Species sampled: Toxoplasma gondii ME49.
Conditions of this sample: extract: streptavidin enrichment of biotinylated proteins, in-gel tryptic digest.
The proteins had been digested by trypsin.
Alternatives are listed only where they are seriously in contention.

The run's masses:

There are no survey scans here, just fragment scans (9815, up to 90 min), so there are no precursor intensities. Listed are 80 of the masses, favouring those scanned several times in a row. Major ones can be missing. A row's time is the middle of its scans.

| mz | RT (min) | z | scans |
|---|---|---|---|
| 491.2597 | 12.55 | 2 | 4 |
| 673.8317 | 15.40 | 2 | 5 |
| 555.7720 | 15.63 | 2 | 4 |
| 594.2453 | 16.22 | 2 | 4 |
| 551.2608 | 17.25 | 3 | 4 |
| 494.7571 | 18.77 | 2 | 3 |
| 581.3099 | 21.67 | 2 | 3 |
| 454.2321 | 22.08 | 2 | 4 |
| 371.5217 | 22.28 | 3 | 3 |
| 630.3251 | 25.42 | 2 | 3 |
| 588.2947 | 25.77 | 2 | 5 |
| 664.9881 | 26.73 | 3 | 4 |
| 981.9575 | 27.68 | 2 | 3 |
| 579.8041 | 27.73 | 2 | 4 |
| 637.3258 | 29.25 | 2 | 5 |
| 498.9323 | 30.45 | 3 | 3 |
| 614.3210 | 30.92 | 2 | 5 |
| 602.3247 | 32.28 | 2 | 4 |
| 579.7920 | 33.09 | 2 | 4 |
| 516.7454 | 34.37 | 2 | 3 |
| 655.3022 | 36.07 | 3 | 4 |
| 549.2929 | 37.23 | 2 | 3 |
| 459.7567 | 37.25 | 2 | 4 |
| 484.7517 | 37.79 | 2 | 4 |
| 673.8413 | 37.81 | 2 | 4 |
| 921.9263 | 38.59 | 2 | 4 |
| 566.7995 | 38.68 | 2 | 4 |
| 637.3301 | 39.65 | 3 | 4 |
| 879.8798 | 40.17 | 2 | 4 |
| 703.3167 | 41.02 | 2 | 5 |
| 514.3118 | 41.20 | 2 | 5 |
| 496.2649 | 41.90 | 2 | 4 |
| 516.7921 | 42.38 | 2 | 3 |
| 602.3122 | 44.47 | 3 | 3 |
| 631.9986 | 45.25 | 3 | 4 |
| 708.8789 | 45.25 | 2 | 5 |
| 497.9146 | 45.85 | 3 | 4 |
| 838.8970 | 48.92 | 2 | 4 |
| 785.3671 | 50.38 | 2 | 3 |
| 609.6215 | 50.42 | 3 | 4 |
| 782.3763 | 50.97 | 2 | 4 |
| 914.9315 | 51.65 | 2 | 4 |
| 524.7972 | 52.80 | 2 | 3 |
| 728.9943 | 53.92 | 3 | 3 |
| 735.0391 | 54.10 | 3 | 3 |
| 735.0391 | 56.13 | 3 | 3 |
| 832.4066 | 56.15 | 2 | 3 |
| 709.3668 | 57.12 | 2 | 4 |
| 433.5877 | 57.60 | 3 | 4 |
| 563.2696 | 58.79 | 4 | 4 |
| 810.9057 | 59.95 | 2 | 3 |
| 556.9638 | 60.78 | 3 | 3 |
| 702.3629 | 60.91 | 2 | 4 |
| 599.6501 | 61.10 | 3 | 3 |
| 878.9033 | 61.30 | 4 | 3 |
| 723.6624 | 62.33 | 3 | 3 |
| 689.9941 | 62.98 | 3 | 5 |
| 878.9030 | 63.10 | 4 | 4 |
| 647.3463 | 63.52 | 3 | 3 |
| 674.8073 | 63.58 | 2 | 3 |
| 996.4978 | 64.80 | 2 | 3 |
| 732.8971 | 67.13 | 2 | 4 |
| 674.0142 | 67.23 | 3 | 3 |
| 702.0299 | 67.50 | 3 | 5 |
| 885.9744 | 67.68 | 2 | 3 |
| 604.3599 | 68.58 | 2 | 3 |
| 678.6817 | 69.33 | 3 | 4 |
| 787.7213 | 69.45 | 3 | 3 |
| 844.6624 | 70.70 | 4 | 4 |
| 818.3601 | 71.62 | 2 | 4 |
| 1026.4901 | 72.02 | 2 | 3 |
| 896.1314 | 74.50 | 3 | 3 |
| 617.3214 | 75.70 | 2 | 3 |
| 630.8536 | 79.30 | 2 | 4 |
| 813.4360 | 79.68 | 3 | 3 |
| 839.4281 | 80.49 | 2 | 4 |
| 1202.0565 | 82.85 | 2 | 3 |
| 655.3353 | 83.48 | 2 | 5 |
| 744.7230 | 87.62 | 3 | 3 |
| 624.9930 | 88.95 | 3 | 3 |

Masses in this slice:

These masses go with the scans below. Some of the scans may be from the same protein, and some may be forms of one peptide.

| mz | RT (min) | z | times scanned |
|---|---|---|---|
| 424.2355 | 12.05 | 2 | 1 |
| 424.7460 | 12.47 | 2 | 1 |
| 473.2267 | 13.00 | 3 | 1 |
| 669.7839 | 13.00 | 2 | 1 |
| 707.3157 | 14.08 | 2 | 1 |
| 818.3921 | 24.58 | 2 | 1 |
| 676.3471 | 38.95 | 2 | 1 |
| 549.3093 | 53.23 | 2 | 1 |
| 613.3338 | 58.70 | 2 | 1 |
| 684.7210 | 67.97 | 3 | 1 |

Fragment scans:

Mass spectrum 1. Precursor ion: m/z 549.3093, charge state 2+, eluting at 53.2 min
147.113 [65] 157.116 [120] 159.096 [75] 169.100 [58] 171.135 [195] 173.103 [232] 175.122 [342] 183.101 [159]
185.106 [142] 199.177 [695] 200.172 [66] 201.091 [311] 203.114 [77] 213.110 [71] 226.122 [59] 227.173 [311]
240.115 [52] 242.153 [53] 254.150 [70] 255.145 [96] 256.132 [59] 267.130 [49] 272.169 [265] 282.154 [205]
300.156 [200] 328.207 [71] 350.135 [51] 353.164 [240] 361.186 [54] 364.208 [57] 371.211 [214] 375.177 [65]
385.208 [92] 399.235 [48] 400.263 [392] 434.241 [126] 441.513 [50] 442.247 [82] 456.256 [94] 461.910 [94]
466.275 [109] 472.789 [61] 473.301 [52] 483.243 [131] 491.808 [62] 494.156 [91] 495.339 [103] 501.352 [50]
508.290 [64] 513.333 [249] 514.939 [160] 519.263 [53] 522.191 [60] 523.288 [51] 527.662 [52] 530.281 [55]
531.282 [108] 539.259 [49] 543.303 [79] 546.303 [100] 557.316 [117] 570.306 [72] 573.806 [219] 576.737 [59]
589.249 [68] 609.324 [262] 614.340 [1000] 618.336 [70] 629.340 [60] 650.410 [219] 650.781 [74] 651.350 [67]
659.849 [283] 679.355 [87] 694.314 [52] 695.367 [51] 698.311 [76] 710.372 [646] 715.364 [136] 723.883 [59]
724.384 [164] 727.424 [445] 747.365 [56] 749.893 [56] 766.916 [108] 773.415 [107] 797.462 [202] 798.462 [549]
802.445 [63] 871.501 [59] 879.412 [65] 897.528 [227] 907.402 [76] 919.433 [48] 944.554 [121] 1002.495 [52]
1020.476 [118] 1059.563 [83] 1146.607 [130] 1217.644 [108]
Suggested sequence: EAVALGWVPR (0.99)
Fragment matches:
| m/z | ion |
|---|---|
| 175.12 | y1 |
| 272.17 | y2 |
| 557.32 | y4 |
| 614.34 | y5 |
| 727.42 | y6 |
| 798.46 | y7 |
| 897.53 | y8 |
| 201.09 | b2 |
| 300.16 | b3 |
| 255.15 | y2-17 |
| 466.28 | b5-18 |
| 523.29 | b6-18 |

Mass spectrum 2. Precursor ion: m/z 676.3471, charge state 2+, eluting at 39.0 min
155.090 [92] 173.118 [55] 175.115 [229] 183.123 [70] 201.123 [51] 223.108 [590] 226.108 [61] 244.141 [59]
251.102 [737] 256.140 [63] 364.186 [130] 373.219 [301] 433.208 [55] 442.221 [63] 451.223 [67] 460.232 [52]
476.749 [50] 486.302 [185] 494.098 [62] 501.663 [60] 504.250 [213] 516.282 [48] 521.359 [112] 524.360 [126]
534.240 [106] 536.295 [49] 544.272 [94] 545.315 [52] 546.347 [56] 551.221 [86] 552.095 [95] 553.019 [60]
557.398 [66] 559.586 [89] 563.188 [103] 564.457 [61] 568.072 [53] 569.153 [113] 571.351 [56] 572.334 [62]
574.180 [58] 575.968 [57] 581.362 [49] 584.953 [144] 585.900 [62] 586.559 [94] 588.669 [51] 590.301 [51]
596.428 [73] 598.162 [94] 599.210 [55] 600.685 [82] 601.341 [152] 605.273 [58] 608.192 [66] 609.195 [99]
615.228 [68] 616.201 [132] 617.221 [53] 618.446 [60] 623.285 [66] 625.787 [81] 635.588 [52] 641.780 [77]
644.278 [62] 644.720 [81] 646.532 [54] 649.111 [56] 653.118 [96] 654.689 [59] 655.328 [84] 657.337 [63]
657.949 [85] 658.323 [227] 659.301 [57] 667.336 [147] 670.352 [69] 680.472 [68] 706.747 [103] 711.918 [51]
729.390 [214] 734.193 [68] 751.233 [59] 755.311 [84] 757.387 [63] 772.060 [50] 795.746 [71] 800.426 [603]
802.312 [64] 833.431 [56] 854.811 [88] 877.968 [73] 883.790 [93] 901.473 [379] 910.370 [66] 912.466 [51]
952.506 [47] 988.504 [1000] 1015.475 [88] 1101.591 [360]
Suggested sequence: SYLSTAQDLPTR (0.99)
Fragment matches:
| m/z | ion |
|---|---|
| 373.22 | y3 |
| 486.30 | y4 |
| 729.39 | y6 |
| 800.43 | y7 |
| 901.47 | y8 |
| 988.50 | y9 |
| 1101.59 | y10 |
| 251.10 | b2 |
| 364.19 | b3 |
| 451.22 | b4 |
| 433.21 | b4-18 |
| 223.11 | a2 |
| 667.34 | precursor-18^2 |
| 201.12 | int(LS) |

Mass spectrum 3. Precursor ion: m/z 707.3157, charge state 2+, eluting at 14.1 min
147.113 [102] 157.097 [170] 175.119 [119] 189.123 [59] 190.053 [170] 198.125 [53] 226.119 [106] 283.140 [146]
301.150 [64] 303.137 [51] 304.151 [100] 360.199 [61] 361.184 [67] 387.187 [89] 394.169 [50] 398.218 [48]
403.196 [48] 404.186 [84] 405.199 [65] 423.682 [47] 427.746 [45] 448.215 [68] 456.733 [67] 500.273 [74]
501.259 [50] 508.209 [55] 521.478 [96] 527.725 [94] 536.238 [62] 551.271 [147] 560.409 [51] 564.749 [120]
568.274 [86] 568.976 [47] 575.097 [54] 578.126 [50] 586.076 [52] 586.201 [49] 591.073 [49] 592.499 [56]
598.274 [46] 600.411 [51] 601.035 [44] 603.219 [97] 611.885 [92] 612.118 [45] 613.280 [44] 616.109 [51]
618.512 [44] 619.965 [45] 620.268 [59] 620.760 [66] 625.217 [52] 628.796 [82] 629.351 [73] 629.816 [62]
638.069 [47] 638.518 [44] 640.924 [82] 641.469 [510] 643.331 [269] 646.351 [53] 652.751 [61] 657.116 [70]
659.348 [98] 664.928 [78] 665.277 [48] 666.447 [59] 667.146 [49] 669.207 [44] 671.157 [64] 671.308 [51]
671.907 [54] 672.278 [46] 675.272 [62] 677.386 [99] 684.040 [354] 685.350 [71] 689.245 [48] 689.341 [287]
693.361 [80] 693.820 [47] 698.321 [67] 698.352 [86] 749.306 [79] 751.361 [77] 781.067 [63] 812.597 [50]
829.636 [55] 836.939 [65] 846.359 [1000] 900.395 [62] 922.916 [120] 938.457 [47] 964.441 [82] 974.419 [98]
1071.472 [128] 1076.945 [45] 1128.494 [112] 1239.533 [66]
Suggested sequence: GVEGPQPEGDSGER (0.99)
Fragment matches:
| m/z | ion |
|---|---|
| 175.12 | y1 |
| 361.18 | y3 |
| 448.22 | y4 |
| 620.27 | y6 |
| 749.31 | y7 |
| 846.36 | y8 |
| 423.68 | y8^2 |
| 974.42 | y9 |
| 1071.47 | y10 |
| 536.24 | y10^2 |
| 1128.49 | y11 |
| 564.75 | y11^2 |
| 157.10 | b2 |
| 568.27 | b6 |
| 527.73 | y10-17^2 |
| 620.76 | y12-17^2 |
| 283.14 | int(GPQ) |

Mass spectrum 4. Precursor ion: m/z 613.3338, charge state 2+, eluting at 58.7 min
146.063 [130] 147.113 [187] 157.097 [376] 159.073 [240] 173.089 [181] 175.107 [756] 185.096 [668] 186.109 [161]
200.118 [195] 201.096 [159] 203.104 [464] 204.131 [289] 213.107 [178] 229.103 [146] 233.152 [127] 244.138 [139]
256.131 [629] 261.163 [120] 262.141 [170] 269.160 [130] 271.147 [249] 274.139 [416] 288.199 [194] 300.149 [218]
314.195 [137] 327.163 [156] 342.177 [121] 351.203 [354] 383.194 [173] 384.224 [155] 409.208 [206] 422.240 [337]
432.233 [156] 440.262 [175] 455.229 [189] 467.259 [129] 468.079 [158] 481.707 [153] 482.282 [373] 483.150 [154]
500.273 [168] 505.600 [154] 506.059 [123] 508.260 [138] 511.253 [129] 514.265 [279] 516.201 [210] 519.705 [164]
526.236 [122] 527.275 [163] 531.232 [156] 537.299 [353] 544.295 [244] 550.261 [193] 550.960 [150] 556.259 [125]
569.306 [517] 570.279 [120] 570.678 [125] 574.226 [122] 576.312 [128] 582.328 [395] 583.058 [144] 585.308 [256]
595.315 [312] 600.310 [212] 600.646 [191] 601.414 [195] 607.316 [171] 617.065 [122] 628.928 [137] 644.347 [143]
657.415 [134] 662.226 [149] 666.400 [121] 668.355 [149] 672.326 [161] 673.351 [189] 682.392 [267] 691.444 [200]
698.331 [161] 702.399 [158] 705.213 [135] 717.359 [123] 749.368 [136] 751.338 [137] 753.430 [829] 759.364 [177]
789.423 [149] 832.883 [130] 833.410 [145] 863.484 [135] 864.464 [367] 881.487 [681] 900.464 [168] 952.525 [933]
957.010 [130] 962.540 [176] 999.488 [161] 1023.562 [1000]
Suggested sequence: TTAAQALFAFGK (0.99)
Fragment matches:
| m/z | ion |
|---|---|
| 147.11 | y1 |
| 351.20 | y3 |
| 422.24 | y4 |
| 569.31 | y5 |
| 682.39 | y6 |
| 753.43 | y7 |
| 881.49 | y8 |
| 952.53 | y9 |
| 1023.56 | y10 |
| 203.10 | b2 |
| 274.14 | b3 |
| 864.46 | y8-17 |
| 256.13 | b3-18 |
| 327.16 | b4-18 |
| 455.23 | b5-18 |
| 175.11 | a2 |
| 342.18 | int(AAQA) |
| 384.22 | int(AQAL) |

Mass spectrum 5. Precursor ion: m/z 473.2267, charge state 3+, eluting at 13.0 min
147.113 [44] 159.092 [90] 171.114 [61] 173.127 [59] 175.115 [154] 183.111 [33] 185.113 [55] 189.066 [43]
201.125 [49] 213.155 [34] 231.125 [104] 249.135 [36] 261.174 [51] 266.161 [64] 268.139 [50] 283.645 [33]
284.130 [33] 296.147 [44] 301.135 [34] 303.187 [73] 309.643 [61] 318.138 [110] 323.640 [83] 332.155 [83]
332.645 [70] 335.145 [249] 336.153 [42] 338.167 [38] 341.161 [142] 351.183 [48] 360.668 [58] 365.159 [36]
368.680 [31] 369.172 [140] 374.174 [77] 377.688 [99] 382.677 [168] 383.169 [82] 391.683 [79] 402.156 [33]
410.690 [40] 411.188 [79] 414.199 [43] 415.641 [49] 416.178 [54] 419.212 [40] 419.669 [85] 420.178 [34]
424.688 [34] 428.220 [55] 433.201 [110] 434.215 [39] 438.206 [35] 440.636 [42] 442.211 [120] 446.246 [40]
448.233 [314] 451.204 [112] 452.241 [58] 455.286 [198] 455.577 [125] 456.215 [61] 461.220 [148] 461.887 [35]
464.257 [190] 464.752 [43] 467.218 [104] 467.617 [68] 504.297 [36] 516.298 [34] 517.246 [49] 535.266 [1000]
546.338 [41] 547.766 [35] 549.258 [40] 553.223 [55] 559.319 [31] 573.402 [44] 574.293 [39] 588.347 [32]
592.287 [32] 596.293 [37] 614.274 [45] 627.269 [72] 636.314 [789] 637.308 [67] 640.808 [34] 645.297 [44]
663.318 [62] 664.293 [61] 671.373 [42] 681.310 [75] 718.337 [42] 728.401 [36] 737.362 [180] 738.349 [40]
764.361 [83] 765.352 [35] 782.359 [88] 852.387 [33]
Suggested sequence: KHWNDTTSIC[Carbamidomethyl]R (0.99)
Fragment matches:
| m/z | ion |
|---|---|
| 448.23 | y3 |
| 535.27 | y4 |
| 268.14 | y4^2 |
| 636.31 | y5 |
| 737.36 | y6 |
| 852.39 | y7 |
| 266.16 | b2 |
| 452.24 | b3 |
| 283.65 | b4^2 |
| 681.31 | b5 |
| 341.16 | b5^2 |
| 782.36 | b6 |
| 391.68 | b6^2 |
| 442.21 | b7^2 |
| 360.67 | y6-17^2 |
| 249.14 | b2-17 |
| 549.26 | b4-17 |
| 332.16 | b5-18^2 |
| 332.65 | b5-17^2 |
| 382.68 | b6-18^2 |
| 383.17 | b6-17^2 |
| 433.20 | b7-18^2 |
| 467.22 | precursor-18^3 |
| 173.13 | int(SI-28) |
| 183.11 | int(SI-18) |
| 201.13 | int(SI) |
| 159.09 | imm. W |

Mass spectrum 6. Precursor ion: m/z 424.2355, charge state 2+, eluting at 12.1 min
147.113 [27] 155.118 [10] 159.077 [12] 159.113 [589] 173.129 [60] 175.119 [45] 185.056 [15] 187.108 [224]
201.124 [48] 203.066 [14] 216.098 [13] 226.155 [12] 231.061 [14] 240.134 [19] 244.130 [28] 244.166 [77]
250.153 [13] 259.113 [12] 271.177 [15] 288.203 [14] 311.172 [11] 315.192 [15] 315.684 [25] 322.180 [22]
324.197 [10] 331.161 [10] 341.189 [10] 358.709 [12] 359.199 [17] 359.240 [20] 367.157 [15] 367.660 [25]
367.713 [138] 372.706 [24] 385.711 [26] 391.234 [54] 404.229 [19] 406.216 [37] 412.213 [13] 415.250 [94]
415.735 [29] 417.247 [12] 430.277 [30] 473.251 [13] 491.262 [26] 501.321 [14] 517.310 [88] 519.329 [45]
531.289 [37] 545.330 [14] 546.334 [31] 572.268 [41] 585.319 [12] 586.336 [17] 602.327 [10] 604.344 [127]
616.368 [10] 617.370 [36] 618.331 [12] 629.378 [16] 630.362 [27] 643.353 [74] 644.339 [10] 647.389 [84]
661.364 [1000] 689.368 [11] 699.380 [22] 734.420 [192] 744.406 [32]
Suggested sequence: SVGSSAAIR (0.99)
Fragment matches:
| m/z | ion |
|---|---|
| 175.12 | y1 |
| 288.20 | y2 |
| 359.24 | y3 |
| 430.28 | y4 |
| 517.31 | y5 |
| 604.34 | y6 |
| 661.36 | y7 |
| 187.11 | b2 |
| 244.13 | b3 |
| 331.16 | b4 |
| 271.18 | y2-17 |
| 250.15 | y5-18^2 |
| 586.34 | y6-18 |
| 643.35 | y7-18 |
| 644.34 | y7-17 |
| 322.18 | y7-18^2 |
| 159.11 | a2 |
| 159.08 | int(SA) |

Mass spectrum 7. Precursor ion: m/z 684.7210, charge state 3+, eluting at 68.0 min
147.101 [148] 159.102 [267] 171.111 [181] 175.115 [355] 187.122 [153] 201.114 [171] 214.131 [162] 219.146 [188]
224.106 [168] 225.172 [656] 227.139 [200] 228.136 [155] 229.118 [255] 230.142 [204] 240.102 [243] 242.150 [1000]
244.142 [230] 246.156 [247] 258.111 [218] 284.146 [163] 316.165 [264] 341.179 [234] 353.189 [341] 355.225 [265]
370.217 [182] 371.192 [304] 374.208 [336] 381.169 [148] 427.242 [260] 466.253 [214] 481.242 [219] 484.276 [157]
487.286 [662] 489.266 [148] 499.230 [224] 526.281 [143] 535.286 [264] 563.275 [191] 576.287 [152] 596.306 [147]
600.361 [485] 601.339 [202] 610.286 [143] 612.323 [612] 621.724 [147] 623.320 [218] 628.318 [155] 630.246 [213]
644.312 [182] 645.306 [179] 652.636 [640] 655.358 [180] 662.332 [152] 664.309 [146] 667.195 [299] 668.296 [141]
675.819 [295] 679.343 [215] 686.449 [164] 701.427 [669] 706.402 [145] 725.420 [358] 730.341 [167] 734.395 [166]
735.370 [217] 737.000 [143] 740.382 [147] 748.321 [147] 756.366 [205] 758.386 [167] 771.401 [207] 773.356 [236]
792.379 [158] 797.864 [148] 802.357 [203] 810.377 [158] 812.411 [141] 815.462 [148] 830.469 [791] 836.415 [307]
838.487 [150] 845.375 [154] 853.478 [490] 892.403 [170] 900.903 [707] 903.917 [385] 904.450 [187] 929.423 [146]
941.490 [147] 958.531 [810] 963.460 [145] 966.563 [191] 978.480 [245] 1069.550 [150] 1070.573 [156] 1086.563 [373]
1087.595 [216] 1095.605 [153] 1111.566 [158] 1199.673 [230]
Suggested sequence: LQLEQIQLQQETLLQAR (0.99)
Fragment matches:
| m/z | ion |
|---|---|
| 246.16 | y2 |
| 701.43 | y6 |
| 830.47 | y7 |
| 958.53 | y8 |
| 1199.67 | y10 |
| 242.15 | b2 |
| 484.28 | b4 |
| 725.42 | b6 |
| 853.48 | b7 |
| 966.56 | b8 |
| 535.29 | y9-17^2 |
| 655.36 | y11-18^2 |
| 371.19 | int(QLE) |

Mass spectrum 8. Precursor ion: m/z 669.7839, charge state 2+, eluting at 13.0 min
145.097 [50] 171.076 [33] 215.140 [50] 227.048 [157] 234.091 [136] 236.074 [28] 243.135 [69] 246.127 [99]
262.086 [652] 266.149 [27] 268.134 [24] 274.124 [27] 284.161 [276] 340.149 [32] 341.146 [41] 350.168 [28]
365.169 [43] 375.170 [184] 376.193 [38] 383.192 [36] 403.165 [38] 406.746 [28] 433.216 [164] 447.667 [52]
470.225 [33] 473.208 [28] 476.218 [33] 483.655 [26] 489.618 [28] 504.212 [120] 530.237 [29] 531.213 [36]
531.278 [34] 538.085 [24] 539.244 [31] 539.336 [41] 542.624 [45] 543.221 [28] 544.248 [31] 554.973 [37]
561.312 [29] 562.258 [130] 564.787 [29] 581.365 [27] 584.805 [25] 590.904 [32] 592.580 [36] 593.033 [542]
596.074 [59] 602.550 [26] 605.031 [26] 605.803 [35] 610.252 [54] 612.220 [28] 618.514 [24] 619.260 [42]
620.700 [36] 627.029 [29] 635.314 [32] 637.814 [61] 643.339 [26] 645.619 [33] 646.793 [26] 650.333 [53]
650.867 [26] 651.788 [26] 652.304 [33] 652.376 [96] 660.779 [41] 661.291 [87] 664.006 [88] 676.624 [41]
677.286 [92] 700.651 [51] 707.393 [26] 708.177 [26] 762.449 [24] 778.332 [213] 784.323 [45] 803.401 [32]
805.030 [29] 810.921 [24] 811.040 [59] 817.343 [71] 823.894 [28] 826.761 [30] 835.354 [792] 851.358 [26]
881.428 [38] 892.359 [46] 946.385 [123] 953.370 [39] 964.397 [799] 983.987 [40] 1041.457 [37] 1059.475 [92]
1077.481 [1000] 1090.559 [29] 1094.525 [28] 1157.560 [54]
Suggested sequence: TC[Carbamidomethyl]LEGTDEGGSGR (0.99)
Fragment matches:
| m/z | ion |
|---|---|
| 376.19 | y4 |
| 433.22 | y5 |
| 562.26 | y6 |
| 677.29 | y7 |
| 778.33 | y8 |
| 835.35 | y9 |
| 964.40 | y10 |
| 1077.48 | y11 |
| 539.24 | y11^2 |
| 619.26 | y12^2 |
| 262.09 | b2 |
| 375.17 | b3 |
| 504.21 | b4 |
| 544.25 | y6-18 |
| 817.34 | y9-18 |
| 946.39 | y10-18 |
| 1059.48 | y11-18 |
| 530.24 | y11-18^2 |
| 610.25 | y12-18^2 |
| 543.22 | b5-18 |
| 234.09 | a2 |
| 476.22 | a4 |
| 660.78 | precursor-18^2 |
| 215.14 | int(LE-28) |
| 243.14 | int(LE) |
| 246.13 | int(C[Carbamidomethyl]L-28) |
| 274.12 | int(C[Carbamidomethyl]L) |
| 403.17 | int(C[Carbamidomethyl]LE) |

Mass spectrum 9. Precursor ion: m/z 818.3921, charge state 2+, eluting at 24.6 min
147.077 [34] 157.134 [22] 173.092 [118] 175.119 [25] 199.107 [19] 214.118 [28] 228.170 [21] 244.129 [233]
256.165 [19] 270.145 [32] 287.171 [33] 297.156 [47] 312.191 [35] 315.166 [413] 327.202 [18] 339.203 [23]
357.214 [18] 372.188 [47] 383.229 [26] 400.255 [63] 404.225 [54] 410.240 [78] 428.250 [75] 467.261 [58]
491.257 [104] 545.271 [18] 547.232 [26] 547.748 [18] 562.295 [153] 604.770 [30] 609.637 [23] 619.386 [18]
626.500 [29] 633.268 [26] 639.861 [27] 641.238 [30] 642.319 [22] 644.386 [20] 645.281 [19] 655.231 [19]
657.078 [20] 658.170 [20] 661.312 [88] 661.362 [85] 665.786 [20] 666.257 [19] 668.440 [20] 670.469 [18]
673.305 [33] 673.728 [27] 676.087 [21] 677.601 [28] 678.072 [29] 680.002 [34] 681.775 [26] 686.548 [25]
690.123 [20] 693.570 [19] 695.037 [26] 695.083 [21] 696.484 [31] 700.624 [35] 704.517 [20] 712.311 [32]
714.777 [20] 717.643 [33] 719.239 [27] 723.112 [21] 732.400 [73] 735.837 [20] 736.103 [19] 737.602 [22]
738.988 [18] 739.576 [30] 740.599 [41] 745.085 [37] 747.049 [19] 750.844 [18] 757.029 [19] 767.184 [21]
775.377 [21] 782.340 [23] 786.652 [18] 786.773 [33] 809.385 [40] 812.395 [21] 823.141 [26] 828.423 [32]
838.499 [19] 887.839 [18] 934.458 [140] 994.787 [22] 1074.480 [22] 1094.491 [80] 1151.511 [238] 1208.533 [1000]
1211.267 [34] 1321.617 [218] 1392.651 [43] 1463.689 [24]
Suggested sequence: TAAAIGGC[Carbamidomethyl]DSAVASGTAR (0.99)
Fragment matches:
| m/z | ion |
|---|---|
| 175.12 | y1 |
| 404.23 | y4 |
| 491.26 | y5 |
| 562.30 | y6 |
| 661.36 | y7 |
| 732.40 | y8 |
| 934.46 | y10 |
| 1094.49 | y11 |
| 547.75 | y11^2 |
| 1151.51 | y12 |
| 1208.53 | y13 |
| 604.77 | y13^2 |
| 1321.62 | y14 |
| 661.31 | y14^2 |
| 1392.65 | y15 |
| 1463.69 | y16 |
| 173.09 | b2 |
| 244.13 | b3 |
| 315.17 | b4 |
| 428.25 | b5 |
| 1074.48 | b12 |
| 545.27 | y6-17 |
| 297.16 | b4-18 |
| 410.24 | b5-18 |
| 467.26 | b6-18 |
| 287.17 | a4 |
| 400.26 | a5 |
| 809.39 | precursor-18^2 |
| 214.12 | int(AAA) |
| 256.17 | int(AAI) |
| 327.20 | int(AAAI) |

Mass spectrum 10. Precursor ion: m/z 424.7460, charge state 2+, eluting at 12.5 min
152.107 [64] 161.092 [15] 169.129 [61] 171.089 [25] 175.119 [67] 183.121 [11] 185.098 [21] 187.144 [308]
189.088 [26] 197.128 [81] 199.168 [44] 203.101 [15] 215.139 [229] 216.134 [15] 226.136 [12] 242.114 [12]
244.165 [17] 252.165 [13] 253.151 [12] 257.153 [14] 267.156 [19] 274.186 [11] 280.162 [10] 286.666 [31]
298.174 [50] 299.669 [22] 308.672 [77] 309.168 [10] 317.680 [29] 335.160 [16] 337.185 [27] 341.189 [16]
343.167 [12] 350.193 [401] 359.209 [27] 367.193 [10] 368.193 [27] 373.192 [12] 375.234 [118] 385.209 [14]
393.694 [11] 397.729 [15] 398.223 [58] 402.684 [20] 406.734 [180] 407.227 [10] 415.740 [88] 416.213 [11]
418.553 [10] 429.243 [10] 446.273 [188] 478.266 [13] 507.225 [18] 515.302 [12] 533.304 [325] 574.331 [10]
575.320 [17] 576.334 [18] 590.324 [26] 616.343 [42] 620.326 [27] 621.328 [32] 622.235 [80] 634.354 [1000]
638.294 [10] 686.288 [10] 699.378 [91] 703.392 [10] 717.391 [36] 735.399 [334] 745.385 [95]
Suggested sequence: LTTSATVR (0.99)
Fragment matches:
| m/z | ion |
|---|---|
| 175.12 | y1 |
| 274.19 | y2 |
| 375.23 | y3 |
| 446.27 | y4 |
| 533.30 | y5 |
| 267.16 | y5^2 |
| 634.35 | y6 |
| 317.68 | y6^2 |
| 735.40 | y7 |
| 215.14 | b2 |
| 429.24 | y4-17 |
| 616.34 | y6-18 |
| 308.67 | y6-18^2 |
| 309.17 | y6-17^2 |
| 717.39 | y7-18 |
| 197.13 | b2-18 |
| 298.17 | b3-18 |
| 385.21 | b4-18 |
| 187.14 | a2 |
| 415.74 | precursor-18^2 |
| 161.09 | int(TS-28) |
| 189.09 | int(TS) |
| 203.10 | int(TT) |

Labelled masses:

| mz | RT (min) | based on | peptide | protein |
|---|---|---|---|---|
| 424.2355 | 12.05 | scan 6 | SVGSSAAIR | 3' exoribonuclease family, domain 1 domain-containing protein (A0A125YZL5) |
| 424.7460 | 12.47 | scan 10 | LTTSATVR | Transmembrane protein (A0A125YHJ4) |
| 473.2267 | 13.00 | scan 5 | KHWNDTTSIC[Carbamidomethyl]R | Transmembrane protein (A0A125YHJ4) |
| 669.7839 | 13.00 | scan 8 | TC[Carbamidomethyl]LEGTDEGGSGR | 3' exoribonuclease family, domain 1 domain-containing protein (A0A125YZL5) |
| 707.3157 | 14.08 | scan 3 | GVEGPQPEGDSGER | C3H1-type domain-containing protein (S8G6X4) |
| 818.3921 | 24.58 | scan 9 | TAAAIGGC[Carbamidomethyl]DSAVASGTAR | 3' exoribonuclease family, domain 1 domain-containing protein (A0A125YZL5) |
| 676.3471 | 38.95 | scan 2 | SYLSTAQDLPTR | Apicomplexan specific, related protein (S8G5H2) |
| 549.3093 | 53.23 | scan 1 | EAVALGWVPR | C3H1-type domain-containing protein (S8G6X4) |
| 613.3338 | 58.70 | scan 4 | TTAAQALFAFGK | Apicomplexan specific, related protein (S8G5H2) |
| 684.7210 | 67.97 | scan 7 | LQLEQIQLQQETLLQAR | Apicomplexan specific, related protein (S8G5H2) |

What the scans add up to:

- Scans 1 and 3: 2 peptides of C3H1-type domain-containing protein (TGME49_306400, S8G6X4). These scans cover residues 481-494 and 1239-1248 of its 1393 residues.
- Scans 2, 4 and 7: 3 peptides of Apicomplexan specific, related protein (TGME49_223790, S8G5H2). These scans cover residues 148-171 and 737-753 of its 1003 residues.
- Scans 5 and 10: 2 peptides of Transmembrane protein (TGME49_215980, A0A125YHJ4). These scans cover residues 103-110 and 175-185 of its 210 residues.
- Scans 6, 8 and 9: 3 peptides of 3' exoribonuclease family, domain 1 domain-containing protein (TGME49_306610, A0A125YZL5). These scans cover residues 105-122, 217-229 and 288-296 of its 392 residues.